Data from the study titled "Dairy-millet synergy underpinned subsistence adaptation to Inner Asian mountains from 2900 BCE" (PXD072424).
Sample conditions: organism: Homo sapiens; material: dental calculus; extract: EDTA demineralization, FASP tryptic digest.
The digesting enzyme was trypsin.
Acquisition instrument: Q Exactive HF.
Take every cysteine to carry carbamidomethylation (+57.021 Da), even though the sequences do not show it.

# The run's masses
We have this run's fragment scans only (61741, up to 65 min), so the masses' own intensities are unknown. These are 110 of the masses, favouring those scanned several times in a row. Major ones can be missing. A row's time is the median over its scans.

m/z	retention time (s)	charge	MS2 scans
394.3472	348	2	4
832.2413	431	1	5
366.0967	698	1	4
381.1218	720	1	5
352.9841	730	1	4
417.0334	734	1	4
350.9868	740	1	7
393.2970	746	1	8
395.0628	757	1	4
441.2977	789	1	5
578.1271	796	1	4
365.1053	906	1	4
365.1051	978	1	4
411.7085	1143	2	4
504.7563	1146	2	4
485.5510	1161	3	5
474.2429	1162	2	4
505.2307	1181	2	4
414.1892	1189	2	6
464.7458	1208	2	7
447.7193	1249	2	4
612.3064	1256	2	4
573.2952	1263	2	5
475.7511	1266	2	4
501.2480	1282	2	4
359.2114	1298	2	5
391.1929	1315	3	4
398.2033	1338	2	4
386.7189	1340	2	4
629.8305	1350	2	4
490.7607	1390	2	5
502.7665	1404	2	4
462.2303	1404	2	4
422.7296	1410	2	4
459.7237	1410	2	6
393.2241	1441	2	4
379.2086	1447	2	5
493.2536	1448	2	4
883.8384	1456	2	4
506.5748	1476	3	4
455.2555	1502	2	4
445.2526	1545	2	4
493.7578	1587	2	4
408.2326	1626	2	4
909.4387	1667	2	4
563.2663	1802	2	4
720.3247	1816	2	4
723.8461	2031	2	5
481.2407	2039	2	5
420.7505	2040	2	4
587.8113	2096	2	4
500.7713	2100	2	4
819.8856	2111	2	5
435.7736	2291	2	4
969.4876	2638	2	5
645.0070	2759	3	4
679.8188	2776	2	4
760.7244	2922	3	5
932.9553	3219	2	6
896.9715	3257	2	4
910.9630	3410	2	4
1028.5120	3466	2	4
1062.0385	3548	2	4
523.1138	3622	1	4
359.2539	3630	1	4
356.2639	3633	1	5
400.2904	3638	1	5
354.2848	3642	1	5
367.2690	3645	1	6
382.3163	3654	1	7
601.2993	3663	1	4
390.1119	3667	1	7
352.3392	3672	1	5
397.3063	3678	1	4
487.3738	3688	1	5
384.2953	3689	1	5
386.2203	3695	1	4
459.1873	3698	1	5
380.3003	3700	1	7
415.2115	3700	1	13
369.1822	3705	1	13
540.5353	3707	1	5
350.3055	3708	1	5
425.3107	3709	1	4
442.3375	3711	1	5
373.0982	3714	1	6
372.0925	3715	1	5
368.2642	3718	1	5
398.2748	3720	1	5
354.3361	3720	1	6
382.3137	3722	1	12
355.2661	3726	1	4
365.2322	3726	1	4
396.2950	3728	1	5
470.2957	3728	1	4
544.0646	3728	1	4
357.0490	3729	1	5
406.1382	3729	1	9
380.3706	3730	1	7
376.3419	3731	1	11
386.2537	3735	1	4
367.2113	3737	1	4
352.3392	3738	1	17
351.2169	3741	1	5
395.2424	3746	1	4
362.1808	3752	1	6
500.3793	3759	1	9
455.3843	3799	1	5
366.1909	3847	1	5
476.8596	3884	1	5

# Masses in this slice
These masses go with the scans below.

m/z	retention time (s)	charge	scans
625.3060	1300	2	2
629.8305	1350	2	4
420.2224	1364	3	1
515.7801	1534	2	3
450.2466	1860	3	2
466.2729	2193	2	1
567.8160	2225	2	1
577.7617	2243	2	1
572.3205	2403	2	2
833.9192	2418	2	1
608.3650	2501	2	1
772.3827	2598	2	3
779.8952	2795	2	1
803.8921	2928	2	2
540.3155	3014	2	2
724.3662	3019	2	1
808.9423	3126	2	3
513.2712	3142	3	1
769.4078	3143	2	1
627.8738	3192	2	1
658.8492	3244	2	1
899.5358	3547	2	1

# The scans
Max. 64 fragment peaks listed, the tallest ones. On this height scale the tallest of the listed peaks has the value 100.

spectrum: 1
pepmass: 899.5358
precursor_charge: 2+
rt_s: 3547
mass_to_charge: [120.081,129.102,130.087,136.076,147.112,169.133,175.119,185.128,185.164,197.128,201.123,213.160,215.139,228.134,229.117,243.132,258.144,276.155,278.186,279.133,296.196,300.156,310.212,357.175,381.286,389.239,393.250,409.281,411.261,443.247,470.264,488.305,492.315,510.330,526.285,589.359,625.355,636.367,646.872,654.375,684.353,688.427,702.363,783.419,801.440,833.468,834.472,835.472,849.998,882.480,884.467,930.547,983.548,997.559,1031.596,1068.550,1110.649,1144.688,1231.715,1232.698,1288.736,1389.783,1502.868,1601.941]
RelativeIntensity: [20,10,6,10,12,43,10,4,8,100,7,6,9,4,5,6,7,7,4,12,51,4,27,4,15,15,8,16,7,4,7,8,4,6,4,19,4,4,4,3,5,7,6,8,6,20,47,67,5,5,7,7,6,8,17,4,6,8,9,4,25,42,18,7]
Ion assignments: 129.102 [y_1-H2O] | 130.087 [y_1-NH3] | 147.112 [y_1] | 169.133 [a_2] | 185.164 [internal-VI-CO] | 197.128 [b_2] | 201.123 [internal-SI] | 213.160 [internal-VI] | 215.139 [internal-IT] | 243.132 [internal-EL] | 258.144 [y_2-H2O] | 276.155 [y_2] | 278.186 [b_3-H2O] | 296.196 [b_3] | 310.212 [internal-PVI] | 381.286 [a_4] | 389.239 [y_3] | 409.281 [b_4] | 411.261 [internal-PVIT] | 443.247 [internal-TELV] | 488.305 [y_4] | 492.315 [b_5-H2O] | 510.330 [b_5] | 589.359 [y_5] | 636.367 [b_7-H2O] | 654.375 [b_7] | 688.427 [y_6] | 849.998 [y_16++] | 930.547 [y_8] | 997.559 [b_10] | 1031.596 [y_9] | 1110.649 [b_11] | 1144.688 [y_10] | 1231.715 [y_11] | 1288.736 [y_12] | 1389.783 [y_13] | 1502.868 [y_14] | 1601.941 [y_15]
Proposed peptide: VPVITGSITELVTVLEK (confidence 99%)

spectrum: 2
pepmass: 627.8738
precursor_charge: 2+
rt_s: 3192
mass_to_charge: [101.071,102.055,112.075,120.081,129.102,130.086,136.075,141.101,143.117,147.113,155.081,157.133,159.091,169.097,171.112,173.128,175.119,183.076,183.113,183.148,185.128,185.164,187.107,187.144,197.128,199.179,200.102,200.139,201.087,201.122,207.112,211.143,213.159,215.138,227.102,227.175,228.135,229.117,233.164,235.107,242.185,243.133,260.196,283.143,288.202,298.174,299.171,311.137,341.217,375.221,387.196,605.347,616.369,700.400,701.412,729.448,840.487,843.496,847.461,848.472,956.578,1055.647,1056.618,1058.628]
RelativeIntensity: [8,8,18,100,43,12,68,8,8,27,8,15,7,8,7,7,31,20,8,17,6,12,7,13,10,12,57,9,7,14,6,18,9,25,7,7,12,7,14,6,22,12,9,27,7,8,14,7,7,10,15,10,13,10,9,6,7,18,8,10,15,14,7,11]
Ion assignments: 101.071 [Imm-Q] | 129.102 [y_1-H2O] | 130.086 [y_1-NH3] | 147.113 [y_1] | 183.076 [b_2-NH3] | 200.102 [b_2] | 242.185 [y_2-H2O] | 260.196 [y_2] | 299.171 [b_3] | 341.217 [internal-QVL] | 375.221 [y_3] | 616.369 [y_5] | 729.448 [y_6] | 843.496 [y_7] | 956.578 [y_8] | 1055.647 [y_9]
Proposed peptide: AQVLNLLQDLK (confidence 99%)

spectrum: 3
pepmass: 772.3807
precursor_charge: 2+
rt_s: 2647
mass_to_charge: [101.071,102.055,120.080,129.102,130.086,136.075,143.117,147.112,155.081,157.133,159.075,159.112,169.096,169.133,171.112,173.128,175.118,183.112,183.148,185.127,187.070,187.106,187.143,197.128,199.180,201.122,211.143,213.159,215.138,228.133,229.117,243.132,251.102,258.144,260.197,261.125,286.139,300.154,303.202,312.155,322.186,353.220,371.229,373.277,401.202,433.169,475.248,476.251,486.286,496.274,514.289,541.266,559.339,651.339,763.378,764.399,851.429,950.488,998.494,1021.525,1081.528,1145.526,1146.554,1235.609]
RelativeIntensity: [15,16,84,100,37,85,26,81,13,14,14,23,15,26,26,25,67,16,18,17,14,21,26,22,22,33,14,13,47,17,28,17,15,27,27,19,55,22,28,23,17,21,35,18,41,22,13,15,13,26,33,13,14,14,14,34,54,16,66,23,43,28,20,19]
Ion assignments: 120.080 [Imm-F] | 129.102 [y_1-H2O] | 130.086 [y_1-NH3] | 147.112 [y_1] | 201.122 [a_2] | 229.117 [b_2] | 258.144 [a_3] | 286.139 [b_3] | 303.202 [y_3] | 486.286 [y_5-NH3] | 763.378 [precursor-H2O++] | 764.399 [y_7] | 851.429 [y_8] | 998.494 [y_9] | 1081.528 [y_10-CH4SO] | 1145.526 [y_10]
Proposed peptide: IDGLM(ox)FSCTSLGVK (confidence 99%)

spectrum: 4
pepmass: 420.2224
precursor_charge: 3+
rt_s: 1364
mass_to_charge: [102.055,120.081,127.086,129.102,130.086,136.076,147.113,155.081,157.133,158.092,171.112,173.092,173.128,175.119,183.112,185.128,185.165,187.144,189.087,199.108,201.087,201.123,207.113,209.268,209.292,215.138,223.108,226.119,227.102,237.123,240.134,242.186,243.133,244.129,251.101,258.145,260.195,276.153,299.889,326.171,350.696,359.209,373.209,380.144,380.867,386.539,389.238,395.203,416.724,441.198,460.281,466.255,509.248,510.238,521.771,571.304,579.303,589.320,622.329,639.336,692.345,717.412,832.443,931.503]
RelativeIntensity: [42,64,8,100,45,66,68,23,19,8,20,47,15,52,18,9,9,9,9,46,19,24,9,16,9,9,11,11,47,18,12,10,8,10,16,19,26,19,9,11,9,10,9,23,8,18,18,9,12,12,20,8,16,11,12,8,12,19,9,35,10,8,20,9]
Ion assignments: 102.055 [Imm-E] | 129.102 [y_1-H2O] | 130.086 [y_1-NH3] | 147.113 [y_1] | 171.112 [a_2] | 199.108 [b_2] | 258.145 [y_2-H2O] | 276.153 [y_2] | 326.171 [internal-PEV] | 350.696 [y_6-NH3++] | 359.209 [y_6++] | 386.539 [y_10+++] | 389.238 [y_3] | 416.724 [y_7++] | 441.198 [internal-PEVD] | 460.281 [y_4] | 466.255 [y_8++] | 521.771 [y_9-H2O++] | 571.304 [y_5-H2O] | 579.303 [y_10++] | 589.320 [y_5] | 717.412 [y_6] | 832.443 [y_7] | 931.503 [y_8]
Proposed peptide: TPEVDKEALEK (confidence 99%)

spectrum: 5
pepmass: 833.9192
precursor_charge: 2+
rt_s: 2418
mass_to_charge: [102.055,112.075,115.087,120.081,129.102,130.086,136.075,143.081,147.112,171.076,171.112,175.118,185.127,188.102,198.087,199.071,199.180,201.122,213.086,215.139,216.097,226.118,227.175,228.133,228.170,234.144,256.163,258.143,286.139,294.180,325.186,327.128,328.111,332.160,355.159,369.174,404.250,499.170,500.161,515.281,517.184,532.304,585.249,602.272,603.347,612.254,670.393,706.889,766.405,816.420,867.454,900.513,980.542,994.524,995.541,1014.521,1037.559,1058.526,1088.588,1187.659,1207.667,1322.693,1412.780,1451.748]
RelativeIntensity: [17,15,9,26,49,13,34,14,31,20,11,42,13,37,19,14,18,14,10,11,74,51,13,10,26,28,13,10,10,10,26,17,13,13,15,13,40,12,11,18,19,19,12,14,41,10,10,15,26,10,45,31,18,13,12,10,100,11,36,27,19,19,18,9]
Ion assignments: 102.055 [Imm-E] | 129.102 [y_1-H2O] | 130.086 [y_1-NH3] | 136.075 [Imm-Y] | 147.112 [y_1] | 171.112 [internal-GI] | 188.102 [a_2] | 198.087 [b_2-H2O] | 199.071 [b_2-NH3] | 201.122 [internal-LS] | 215.139 [internal-LT] | 216.097 [b_2] | 228.133 [internal-GIG] | 234.144 [y_2] | 258.143 [internal-GLS] | 286.139 [internal-DGI] | 327.128 [b_3-H2O] | 328.111 [b_3-NH3] | 404.250 [y_4] | 499.170 [b_5-H2O] | 500.161 [b_5-NH3] | 515.281 [y_5-NH3] | 517.184 [b_5] | 532.304 [y_5] | 603.347 [y_6] | 612.254 [b_6-H2O] | 766.405 [y_7] | 867.454 [y_8] | 980.542 [y_9] | 1037.559 [y_10] | 1207.667 [y_12] | 1322.693 [y_13] | 1451.748 [y_14]
Proposed peptide: NTEDGIGLTYAQGLSK (confidence 99%)

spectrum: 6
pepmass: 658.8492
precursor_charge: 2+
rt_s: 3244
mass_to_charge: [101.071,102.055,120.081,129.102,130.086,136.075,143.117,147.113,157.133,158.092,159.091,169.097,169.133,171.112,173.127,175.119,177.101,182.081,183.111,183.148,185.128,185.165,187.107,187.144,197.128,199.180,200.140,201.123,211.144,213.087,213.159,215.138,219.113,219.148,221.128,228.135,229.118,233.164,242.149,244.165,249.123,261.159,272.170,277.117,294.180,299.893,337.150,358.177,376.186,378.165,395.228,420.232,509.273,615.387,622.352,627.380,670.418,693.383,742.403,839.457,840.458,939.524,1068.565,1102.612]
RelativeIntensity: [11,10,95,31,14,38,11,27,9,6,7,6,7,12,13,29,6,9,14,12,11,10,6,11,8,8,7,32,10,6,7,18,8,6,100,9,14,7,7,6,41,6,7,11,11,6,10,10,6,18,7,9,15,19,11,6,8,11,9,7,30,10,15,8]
Ion assignments: 102.055 [Imm-E] | 120.081 [Imm-F] | 129.102 [y_1-H2O] | 130.086 [y_1-NH3] | 147.113 [y_1] | 157.133 [internal-AL-CO] | 185.128 [internal-AL] | 200.140 [internal-LN-CO] | 201.123 [internal-EV-CO] | 219.113 [internal-FA] | 221.128 [a_2] | 228.135 [internal-LN] | 229.118 [internal-EV] | 249.123 [b_2] | 277.117 [internal-FE] | 294.180 [y_2] | 358.177 [internal-FEV-H2O] | 376.186 [internal-FEV] | 378.165 [b_3] | 395.228 [y_3] | 509.273 [y_4] | 622.352 [y_5] | 693.383 [y_6] | 840.458 [y_7] | 939.524 [y_8] | 1068.565 [y_9]
Proposed peptide: TFEVFALNTFK (confidence 99%)

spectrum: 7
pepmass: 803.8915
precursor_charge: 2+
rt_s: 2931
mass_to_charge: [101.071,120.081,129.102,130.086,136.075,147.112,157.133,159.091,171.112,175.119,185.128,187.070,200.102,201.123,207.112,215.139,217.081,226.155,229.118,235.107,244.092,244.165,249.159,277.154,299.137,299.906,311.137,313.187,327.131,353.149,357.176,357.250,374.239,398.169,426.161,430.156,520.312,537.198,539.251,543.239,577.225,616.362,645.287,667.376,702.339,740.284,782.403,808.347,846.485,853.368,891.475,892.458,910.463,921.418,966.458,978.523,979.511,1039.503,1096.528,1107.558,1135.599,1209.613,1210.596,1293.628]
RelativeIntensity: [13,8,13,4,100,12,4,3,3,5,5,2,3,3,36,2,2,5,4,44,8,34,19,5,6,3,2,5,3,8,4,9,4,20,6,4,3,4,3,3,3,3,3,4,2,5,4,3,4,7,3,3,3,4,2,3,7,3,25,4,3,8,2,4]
Ion assignments: 101.071 [Imm-Q] | 120.081 [Imm-F] | 129.102 [y_1-H2O] | 130.086 [y_1-NH3] | 136.075 [Imm-Y] | 147.112 [y_1] | 171.112 [internal-IG] | 187.070 [internal-GE] | 207.112 [a_2] | 226.155 [y_2-H2O] | 235.107 [b_2] | 244.092 [internal-QD] | 244.165 [y_2] | 249.159 [internal-YI-CO] | 277.154 [internal-YI] | 299.137 [internal-YY-CO] | 311.137 [internal-FY] | 327.131 [internal-YY] | 357.250 [y_3] | 398.169 [b_3] | 426.161 [internal-DFY] | 430.156 [internal-GEQD] | 520.312 [y_4] | 539.251 [internal-DFYL] | 667.376 [y_5] | 782.403 [y_6] | 808.347 [b_7-NH3] | 892.458 [y_7-H2O] | 910.463 [y_7] | 1039.503 [y_8] | 1096.528 [y_9] | 1209.613 [y_10]
Proposed peptide: AYYIGEQDFYLPK (confidence 99%)

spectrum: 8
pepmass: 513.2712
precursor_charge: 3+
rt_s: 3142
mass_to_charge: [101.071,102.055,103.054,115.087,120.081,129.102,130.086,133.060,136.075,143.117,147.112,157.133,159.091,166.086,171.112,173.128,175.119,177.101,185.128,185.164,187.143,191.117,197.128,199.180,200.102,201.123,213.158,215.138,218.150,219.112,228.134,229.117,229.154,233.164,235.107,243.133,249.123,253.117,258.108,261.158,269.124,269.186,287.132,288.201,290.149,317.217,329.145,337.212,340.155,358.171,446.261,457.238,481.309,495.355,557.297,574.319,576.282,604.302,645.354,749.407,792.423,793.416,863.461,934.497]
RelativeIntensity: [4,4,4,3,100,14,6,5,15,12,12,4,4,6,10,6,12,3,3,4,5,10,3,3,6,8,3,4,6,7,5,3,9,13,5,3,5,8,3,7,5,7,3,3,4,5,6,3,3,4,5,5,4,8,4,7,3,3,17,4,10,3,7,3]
Ion assignments: 101.071 [Imm-Q] | 102.055 [Imm-E] | 120.081 [Imm-F] | 129.102 [y_1-H2O] | 130.086 [y_1-NH3] | 143.117 [a_2] | 147.112 [y_1] | 171.112 [b_2] | 191.117 [internal-AF-CO] | 200.102 [internal-AQ] | 201.123 [y_2-NH3] | 218.150 [y_2] | 219.112 [internal-AF] | 228.134 [b_3] | 229.117 [internal-EV] | 258.108 [internal-QE] | 287.132 [internal-AGAS] | 290.149 [internal-AFA] | 317.217 [y_3] | 329.145 [internal-AQE] | 446.261 [y_4] | 457.238 [b_6] | 557.297 [y_5-NH3] | 574.319 [y_5] | 604.302 [b_7] | 645.354 [y_6] | 792.423 [y_7] | 863.461 [y_8] | 934.497 [y_9]
Proposed peptide: VAGASAFAAFAQEVAK (confidence 99%)

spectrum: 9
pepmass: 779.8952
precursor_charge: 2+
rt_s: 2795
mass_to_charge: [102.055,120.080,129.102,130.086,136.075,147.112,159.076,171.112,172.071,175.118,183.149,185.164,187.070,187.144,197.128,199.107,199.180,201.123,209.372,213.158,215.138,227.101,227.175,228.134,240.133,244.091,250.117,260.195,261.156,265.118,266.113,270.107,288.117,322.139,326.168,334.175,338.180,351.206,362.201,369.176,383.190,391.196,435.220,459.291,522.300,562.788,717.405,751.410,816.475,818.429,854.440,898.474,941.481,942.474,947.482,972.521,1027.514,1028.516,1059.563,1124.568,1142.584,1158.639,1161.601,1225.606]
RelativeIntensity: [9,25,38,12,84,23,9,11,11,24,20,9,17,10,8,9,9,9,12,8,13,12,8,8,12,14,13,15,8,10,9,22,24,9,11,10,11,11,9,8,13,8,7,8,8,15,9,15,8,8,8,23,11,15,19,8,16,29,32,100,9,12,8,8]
Ion assignments: 102.055 [Imm-E] | 120.080 [Imm-F] | 136.075 [Imm-Y] | 171.112 [b_2] | 175.118 [y_1] | 322.139 [internal-GYT] | 334.175 [b_3] | 338.180 [y_2] | 435.220 [b_4] | 522.300 [y_4] | 562.788 [y_9++] | 751.410 [y_6] | 898.474 [y_7] | 1027.514 [y_8] | 1124.568 [y_9] | 1225.606 [y_10]
Proposed peptide: LGYTPEFTQLAYR (confidence 99%)

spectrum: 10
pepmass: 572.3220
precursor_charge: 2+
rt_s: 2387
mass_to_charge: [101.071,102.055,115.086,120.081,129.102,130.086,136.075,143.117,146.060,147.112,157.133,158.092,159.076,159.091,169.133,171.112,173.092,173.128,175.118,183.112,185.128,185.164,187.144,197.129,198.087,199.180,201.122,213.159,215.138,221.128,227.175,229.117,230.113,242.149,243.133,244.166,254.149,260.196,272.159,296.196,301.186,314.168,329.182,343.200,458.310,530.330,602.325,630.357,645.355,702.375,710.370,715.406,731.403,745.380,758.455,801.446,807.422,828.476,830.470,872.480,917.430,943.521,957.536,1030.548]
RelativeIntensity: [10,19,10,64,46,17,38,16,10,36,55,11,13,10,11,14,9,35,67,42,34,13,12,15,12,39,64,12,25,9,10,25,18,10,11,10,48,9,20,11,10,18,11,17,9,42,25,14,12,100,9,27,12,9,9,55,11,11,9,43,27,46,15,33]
Ion assignments: 102.055 [Imm-E] | 143.117 [internal-AV-CO] | 158.092 [y_1-NH3] | 159.076 [internal-SA] | 171.112 [internal-AV] | 173.128 [a_2] | 175.118 [y_1] | 183.112 [b_2-H2O] | 199.180 [internal-LI-CO] | 201.122 [b_2] | 215.138 [internal-IE-CO] | 227.175 [internal-LI] | 229.117 [internal-DL] | 230.113 [internal-SAA] | 242.149 [internal-AAV] | 243.133 [internal-IE] | 244.166 [a_3] | 254.149 [b_3-H2O] | 272.159 [b_3] | 329.182 [internal-SAAV] | 343.200 [b_4] | 530.330 [y_4] | 645.355 [y_5] | 702.375 [y_6] | 801.446 [y_7] | 872.480 [y_8] | 943.521 [y_9] | 1030.548 [y_10]
Proposed peptide: LSAAVGDLIER (confidence 99%)

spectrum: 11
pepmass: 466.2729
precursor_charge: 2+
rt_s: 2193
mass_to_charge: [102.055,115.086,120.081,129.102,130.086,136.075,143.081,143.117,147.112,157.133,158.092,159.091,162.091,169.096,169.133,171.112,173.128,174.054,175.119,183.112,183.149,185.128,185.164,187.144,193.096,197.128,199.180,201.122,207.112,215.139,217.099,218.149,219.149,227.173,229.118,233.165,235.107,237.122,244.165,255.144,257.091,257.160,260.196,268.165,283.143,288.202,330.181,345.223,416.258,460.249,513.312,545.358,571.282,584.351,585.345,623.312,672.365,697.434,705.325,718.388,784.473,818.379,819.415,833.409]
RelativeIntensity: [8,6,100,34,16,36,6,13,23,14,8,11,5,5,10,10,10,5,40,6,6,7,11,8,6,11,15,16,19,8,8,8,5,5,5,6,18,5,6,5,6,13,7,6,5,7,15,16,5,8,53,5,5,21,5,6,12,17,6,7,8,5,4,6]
Ion assignments: 115.086 [internal-AA-CO] | 120.081 [Imm-F] | 143.081 [internal-AA] | 143.117 [internal-VA-CO] | 157.133 [internal-LA-CO] | 158.092 [y_1-NH3] | 169.096 [internal-AP] | 169.133 [internal-PV-CO] | 171.112 [internal-VA] | 173.128 [internal-SL-CO] | 175.119 [y_1] | 183.112 [internal-SL-H2O] | 185.128 [internal-LA] | 197.128 [internal-PV] | 201.122 [internal-SL] | 207.112 [a_2] | 217.099 [b_2-H2O] | 235.107 [b_2] | 257.160 [y_5++] | 268.165 [internal-APV] | 330.181 [b_3-H2O] | 416.258 [y_4] | 513.312 [y_5] | 584.351 [y_6] | 697.434 [y_7] | 784.473 [y_8]
Proposed peptide: FSLAPVAAR (confidence 99%)

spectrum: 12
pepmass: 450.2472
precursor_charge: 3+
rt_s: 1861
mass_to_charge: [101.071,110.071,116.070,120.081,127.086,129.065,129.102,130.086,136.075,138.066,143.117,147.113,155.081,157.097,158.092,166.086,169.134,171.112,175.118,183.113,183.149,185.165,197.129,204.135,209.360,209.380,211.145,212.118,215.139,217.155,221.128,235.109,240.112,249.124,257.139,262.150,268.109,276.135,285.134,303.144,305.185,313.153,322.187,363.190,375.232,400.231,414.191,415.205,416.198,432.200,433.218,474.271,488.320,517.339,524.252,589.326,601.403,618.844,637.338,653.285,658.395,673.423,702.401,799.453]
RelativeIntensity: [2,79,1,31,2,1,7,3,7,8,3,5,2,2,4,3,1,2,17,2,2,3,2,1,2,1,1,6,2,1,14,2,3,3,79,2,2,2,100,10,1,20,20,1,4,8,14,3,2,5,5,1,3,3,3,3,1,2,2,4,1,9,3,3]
Ion assignments: no assignments
Proposed peptide: unknown

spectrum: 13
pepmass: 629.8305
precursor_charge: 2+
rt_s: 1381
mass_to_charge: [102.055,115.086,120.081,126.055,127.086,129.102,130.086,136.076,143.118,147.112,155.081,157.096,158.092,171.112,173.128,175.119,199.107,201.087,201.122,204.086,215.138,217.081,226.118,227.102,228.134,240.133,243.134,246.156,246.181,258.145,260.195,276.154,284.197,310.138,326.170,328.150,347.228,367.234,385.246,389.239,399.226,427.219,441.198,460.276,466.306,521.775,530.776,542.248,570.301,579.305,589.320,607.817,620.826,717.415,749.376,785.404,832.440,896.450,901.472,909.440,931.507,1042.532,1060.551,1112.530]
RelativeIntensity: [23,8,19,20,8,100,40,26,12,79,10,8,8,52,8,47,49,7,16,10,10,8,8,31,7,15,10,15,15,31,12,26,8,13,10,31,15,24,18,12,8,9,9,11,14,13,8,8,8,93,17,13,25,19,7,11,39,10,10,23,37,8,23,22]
The same neutral mass as scan 4, in a different charge state and at about the same time. Recurring here: that scan's y_2, y_3, y_4, y_5, y_6, y_7, y_8 and y_10++.
Ion assignments: 102.055 [Imm-E] | 129.102 [y_1-H2O] | 130.086 [y_1-NH3] | 147.112 [y_1] | 171.112 [a_2] | 199.107 [b_2] | 201.087 [internal-EA] | 215.138 [internal-LE-CO] | 227.102 [internal-PE] | 243.134 [internal-LE] | 258.145 [y_2-H2O] | 276.154 [y_2] | 310.138 [b_3-H2O] | 326.170 [internal-PEV] | 328.150 [b_3] | 389.239 [y_3] | 399.226 [a_4] | 427.219 [b_4] | 441.198 [internal-PEVD] | 460.276 [y_4] | 521.775 [y_9-H2O++] | 530.776 [y_9++] | 542.248 [b_5] | 570.301 [y_10-H2O++] | 579.305 [y_10++] | 589.320 [y_5] | 620.826 [precursor-H2O++] | 717.415 [y_6] | 832.440 [y_7] | 931.507 [y_8] | 1042.532 [y_9-H2O] | 1060.551 [y_9]
Proposed peptide: TPEVDKEALEK (confidence 99%)

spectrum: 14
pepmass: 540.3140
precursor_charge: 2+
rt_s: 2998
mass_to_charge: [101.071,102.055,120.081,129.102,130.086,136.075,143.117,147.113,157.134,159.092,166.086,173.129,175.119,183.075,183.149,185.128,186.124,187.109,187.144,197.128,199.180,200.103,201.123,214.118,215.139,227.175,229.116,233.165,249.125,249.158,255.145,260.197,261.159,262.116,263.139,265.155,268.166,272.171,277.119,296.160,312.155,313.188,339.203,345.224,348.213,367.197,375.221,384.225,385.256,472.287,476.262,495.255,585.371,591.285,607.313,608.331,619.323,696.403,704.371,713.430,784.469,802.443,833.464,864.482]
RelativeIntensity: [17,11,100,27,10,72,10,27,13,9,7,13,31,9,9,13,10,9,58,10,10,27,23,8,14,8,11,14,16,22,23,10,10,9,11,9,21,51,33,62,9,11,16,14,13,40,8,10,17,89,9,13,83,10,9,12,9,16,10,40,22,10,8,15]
Ion assignments: 101.071 [Imm-Q] | 157.134 [internal-AL-CO] | 173.129 [internal-IS-CO] | 175.119 [y_1] | 183.075 [b_2] | 185.128 [internal-AL] | 200.103 [internal-AQ] | 201.123 [internal-IS] | 255.145 [y_2-NH3] | 268.166 [a_3] | 272.171 [y_2] | 296.160 [b_3] | 313.188 [internal-LAQ] | 339.203 [a_4] | 348.213 [y_6-H2O++] | 367.197 [b_4] | 384.225 [y_7-NH3++] | 385.256 [y_3] | 472.287 [y_4] | 495.255 [b_5] | 585.371 [y_5] | 696.403 [y_6-NH3] | 713.430 [y_6] | 784.469 [y_7]
Proposed peptide: (pyro)-QALAQISLPR (confidence 99%)

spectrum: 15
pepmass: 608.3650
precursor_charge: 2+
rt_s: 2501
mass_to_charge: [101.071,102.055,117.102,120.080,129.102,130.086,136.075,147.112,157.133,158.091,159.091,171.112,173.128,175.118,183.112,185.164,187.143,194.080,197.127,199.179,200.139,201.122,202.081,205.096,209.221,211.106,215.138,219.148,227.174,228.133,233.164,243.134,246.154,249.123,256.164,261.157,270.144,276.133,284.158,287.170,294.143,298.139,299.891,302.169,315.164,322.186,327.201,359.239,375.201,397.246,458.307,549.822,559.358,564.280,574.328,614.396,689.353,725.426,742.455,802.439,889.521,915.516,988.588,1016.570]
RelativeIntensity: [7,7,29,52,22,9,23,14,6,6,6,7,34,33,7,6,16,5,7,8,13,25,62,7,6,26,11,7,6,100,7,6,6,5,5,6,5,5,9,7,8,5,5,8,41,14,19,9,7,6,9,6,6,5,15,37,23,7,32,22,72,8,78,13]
Ion assignments: 101.071 [Imm-Q] | 120.080 [Imm-F] | 158.091 [y_1-NH3] | 175.118 [y_1] | 200.139 [a_2] | 211.106 [b_2-NH3] | 228.133 [b_2] | 246.154 [y_2] | 256.164 [internal-GVV] | 276.133 [internal-FQ] | 327.201 [b_3] | 359.239 [y_3] | 375.201 [internal-QVF] | 458.307 [y_4] | 614.396 [y_6] | 725.426 [y_7-NH3] | 742.455 [y_7] | 889.521 [y_8] | 988.588 [y_9]
Proposed peptide: VQVFQGVVIAR (confidence 99%)

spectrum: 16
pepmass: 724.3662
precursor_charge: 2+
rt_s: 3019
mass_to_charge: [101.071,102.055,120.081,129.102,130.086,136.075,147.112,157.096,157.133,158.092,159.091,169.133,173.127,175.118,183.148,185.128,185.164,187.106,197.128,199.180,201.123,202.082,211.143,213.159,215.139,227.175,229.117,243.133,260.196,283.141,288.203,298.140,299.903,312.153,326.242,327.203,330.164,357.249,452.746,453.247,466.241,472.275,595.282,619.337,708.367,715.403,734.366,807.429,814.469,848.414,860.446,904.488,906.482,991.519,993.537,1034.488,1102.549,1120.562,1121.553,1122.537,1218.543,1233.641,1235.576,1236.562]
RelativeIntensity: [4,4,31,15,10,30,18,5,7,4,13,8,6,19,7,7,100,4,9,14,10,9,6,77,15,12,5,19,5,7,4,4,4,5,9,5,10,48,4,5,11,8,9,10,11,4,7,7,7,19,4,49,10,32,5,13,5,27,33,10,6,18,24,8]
Ion assignments: 120.081 [Imm-F] | 129.102 [y_1-H2O] | 130.086 [y_1-NH3] | 147.112 [y_1] | 159.091 [Imm-W] | 183.148 [internal-PL-CO] | 185.164 [a_2] | 202.082 [internal-NS] | 211.143 [internal-PL] | 213.159 [b_2] | 260.196 [y_2] | 327.203 [b_3] | 357.249 [y_3] | 472.275 [y_4] | 619.337 [y_5] | 734.366 [y_6] | 848.414 [y_7] | 1034.488 [y_8] | 1218.543 [y_10-NH3] | 1235.576 [y_10]
Proposed peptide: IVNSWNDFDPLK (confidence 99%)

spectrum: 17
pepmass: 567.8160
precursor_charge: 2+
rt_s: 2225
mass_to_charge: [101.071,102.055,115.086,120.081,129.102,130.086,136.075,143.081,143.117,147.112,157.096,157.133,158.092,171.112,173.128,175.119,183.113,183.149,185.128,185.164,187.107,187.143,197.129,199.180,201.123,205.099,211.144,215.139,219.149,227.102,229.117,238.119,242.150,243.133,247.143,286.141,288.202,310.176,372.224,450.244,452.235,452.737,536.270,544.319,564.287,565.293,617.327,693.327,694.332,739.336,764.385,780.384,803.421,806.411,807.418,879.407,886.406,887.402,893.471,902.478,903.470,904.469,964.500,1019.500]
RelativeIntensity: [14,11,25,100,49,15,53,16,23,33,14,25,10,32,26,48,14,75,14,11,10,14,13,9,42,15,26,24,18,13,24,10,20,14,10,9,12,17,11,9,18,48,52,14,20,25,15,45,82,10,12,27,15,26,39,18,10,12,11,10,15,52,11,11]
Ion assignments: 102.055 [Imm-E] | 136.075 [Imm-Y] | 143.117 [a_2] | 158.092 [y_1-NH3] | 171.112 [b_2] | 175.119 [y_1] | 242.150 [b_3] | 288.202 [y_2] | 617.327 [y_5] | 780.384 [y_6] | 893.471 [y_7] | 964.500 [y_8]
Proposed peptide: VAALYEAELR (confidence 80%)

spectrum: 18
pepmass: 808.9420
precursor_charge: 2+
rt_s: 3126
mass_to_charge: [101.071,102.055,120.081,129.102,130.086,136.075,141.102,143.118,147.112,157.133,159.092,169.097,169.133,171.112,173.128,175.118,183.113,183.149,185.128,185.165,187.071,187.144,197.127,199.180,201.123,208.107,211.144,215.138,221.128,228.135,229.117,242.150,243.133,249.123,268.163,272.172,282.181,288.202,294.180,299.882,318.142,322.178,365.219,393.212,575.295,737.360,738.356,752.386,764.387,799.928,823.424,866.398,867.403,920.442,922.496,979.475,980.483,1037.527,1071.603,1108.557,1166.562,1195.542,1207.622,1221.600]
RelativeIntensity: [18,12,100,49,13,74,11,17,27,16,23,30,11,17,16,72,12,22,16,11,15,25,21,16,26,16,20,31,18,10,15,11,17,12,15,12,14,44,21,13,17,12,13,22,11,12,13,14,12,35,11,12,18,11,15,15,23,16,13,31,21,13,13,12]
Ion assignments: 101.071 [a_1] | 120.081 [Imm-F] | 175.118 [y_1] | 208.107 [b_2-H2O] | 242.150 [internal-AVA] | 282.181 [internal-PLA] | 288.202 [y_2] | 322.178 [b_3-NH3] | 393.212 [b_4-NH3] | 752.386 [y_6] | 799.928 [precursor-H2O++] | 823.424 [y_7] | 922.496 [y_8] | 1037.527 [y_9] | 1108.557 [y_10] | 1207.622 [y_11]
Proposed peptide: QPLAVADVATTFDIR (confidence 99%)

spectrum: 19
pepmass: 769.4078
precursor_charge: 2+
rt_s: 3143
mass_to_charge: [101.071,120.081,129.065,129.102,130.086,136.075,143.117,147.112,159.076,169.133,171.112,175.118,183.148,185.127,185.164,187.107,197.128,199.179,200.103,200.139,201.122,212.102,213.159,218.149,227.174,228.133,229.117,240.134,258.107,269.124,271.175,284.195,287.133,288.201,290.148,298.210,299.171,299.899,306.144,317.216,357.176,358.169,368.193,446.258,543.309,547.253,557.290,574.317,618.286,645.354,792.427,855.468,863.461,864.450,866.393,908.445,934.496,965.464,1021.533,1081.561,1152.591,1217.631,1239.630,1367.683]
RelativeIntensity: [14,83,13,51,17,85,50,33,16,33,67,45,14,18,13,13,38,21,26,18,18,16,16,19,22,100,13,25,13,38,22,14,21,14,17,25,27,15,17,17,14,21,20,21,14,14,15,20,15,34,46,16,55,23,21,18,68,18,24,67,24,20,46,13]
The same neutral mass as scan 8, in a different charge state and at about the same time. Shared peaks include that scan's y_2, y_3, y_4, y_5, y_6, y_7, y_8 and y_9.
Ion assignments: 101.071 [Imm-Q] | 120.081 [Imm-F] | 129.065 [internal-AG] | 129.102 [y_1-H2O] | 130.086 [y_1-NH3] | 143.117 [a_2] | 147.112 [y_1] | 159.076 [internal-AS] | 171.112 [b_2] | 200.103 [internal-AQ] | 200.139 [a_3] | 201.122 [y_2-NH3] | 218.149 [y_2] | 228.133 [b_3] | 229.117 [internal-EV] | 258.107 [internal-QE] | 271.175 [a_4] | 287.133 [internal-AGAS] | 290.148 [internal-AFA] | 299.171 [b_4] | 306.144 [internal-SAF] | 317.216 [y_3] | 357.176 [internal-QEV] | 368.193 [b_5-H2O] | 446.258 [y_4] | 557.290 [y_5-NH3] | 574.317 [y_5] | 645.354 [y_6] | 792.427 [y_7] | 863.461 [y_8] | 934.496 [y_9] | 1081.561 [y_10] | 1152.591 [y_11] | 1239.630 [y_12] | 1367.683 [y_14]
Proposed peptide: VAGASAFAAFAQEVAK (confidence 99%)

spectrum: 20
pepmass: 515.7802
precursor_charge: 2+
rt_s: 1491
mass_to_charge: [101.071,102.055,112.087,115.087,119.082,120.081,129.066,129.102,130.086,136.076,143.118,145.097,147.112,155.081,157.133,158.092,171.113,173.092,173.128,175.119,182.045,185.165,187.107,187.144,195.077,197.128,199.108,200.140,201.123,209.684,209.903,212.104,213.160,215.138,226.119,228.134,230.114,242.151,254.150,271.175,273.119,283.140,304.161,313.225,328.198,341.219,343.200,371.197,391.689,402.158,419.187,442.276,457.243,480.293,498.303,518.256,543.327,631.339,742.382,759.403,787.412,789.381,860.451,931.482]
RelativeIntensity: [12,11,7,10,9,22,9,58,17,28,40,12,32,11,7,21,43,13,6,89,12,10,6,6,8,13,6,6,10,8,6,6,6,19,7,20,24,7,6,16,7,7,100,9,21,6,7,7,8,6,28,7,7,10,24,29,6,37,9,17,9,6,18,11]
Ion assignments: 101.071 [Imm-Q] | 102.055 [Imm-E] | 112.087 [Imm-R-NH3] | 143.118 [a_2] | 145.097 [internal-AT-CO] | 155.081 [internal-AT-H2O] | 158.092 [y_1-NH3] | 171.113 [b_2] | 173.092 [internal-AT] | 175.119 [y_1] | 185.165 [internal-LV-CO] | 212.104 [internal-TQ-H2O] | 213.160 [internal-LV] | 230.114 [internal-TQ] | 242.151 [internal-QL] | 254.150 [b_3-H2O] | 304.161 [y_2] | 341.219 [internal-QLV] | 343.200 [internal-TQL] | 371.197 [y_6-H2O++] | 402.158 [y_3-NH3] | 419.187 [y_3] | 457.243 [y_8-H2O++] | 518.256 [y_4] | 631.339 [y_5] | 759.403 [y_6] | 860.451 [y_7] | 931.482 [y_8]
Proposed peptide: VATQLVDER (confidence 99%)

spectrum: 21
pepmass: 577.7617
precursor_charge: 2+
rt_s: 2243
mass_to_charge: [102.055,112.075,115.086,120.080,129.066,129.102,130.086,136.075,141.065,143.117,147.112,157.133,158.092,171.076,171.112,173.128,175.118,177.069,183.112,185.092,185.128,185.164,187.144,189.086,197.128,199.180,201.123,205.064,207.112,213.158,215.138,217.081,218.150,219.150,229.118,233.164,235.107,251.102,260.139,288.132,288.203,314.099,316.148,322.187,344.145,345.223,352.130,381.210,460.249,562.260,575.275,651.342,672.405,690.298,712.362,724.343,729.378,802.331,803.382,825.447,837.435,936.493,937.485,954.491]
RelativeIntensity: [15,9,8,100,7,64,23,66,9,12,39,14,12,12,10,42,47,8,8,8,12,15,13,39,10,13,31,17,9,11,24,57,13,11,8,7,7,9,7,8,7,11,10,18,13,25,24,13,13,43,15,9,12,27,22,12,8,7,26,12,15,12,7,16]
Ion assignments: 120.080 [Imm-F] | 141.065 [b_2-CH4SO] | 158.092 [y_1-NH3] | 175.118 [y_1] | 177.069 [a_2] | 205.064 [b_2] | 288.132 [b_3-CH4SO] | 288.203 [y_2] | 344.145 [internal-IDD] | 345.223 [y_3] | 352.130 [b_3] | 460.249 [y_4] | 575.275 [y_5] | 690.298 [y_6] | 803.382 [y_7]
Proposed peptide: M(ox)GFIDDDGLR (confidence 99%)

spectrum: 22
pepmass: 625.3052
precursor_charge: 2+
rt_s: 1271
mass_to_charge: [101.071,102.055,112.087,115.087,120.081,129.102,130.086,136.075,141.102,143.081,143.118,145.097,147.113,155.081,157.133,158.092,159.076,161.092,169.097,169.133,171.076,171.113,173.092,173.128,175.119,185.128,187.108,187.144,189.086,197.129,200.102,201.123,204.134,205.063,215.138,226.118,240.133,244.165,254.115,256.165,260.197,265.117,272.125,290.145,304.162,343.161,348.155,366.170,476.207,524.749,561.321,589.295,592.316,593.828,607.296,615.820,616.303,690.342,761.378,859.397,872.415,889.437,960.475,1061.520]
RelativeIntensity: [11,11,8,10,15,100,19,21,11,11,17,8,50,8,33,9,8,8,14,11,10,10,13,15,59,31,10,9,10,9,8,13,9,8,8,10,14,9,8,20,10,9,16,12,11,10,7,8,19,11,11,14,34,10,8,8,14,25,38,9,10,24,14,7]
Ion assignments: 101.071 [Imm-Q] | 102.055 [Imm-E] | 112.087 [Imm-R-NH3] | 158.092 [y_1-NH3] | 161.092 [a_2] | 171.076 [b_2-H2O] | 175.119 [y_1] | 189.086 [b_2] | 272.125 [b_3-H2O] | 290.145 [y_2] | 343.161 [b_4-H2O] | 476.207 [y_4] | 589.295 [y_5] | 616.303 [precursor-H2O++] | 690.342 [y_6] | 761.378 [y_7] | 872.415 [y_8-NH3] | 889.437 [y_8] | 960.475 [b_10] | 1061.520 [y_10]
Proposed peptide: TSTAQATIGEDR (confidence 99%)

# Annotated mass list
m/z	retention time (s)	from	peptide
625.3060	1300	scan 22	TSTAQATIGEDR
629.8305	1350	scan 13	TPEVDKEALEK
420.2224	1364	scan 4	TPEVDKEALEK
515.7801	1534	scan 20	VATQLVDER
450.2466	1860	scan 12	unknown
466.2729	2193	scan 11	FSLAPVAAR
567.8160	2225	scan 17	VAALYEAELR (uncertain)
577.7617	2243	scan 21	M(ox)GFIDDDGLR
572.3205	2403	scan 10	LSAAVGDLIER
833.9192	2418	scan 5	NTEDGIGLTYAQGLSK
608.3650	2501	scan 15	VQVFQGVVIAR
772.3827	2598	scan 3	IDGLM(ox)FSCTSLGVK
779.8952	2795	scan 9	LGYTPEFTQLAYR
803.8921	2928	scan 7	AYYIGEQDFYLPK
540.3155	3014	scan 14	(pyro)-QALAQISLPR
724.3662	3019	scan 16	IVNSWNDFDPLK
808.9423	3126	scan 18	QPLAVADVATTFDIR
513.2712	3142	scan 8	VAGASAFAAFAQEVAK
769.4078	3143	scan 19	VAGASAFAAFAQEVAK
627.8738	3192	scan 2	AQVLNLLQDLK
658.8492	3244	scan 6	TFEVFALNTFK
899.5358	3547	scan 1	VPVITGSITELVTVLEK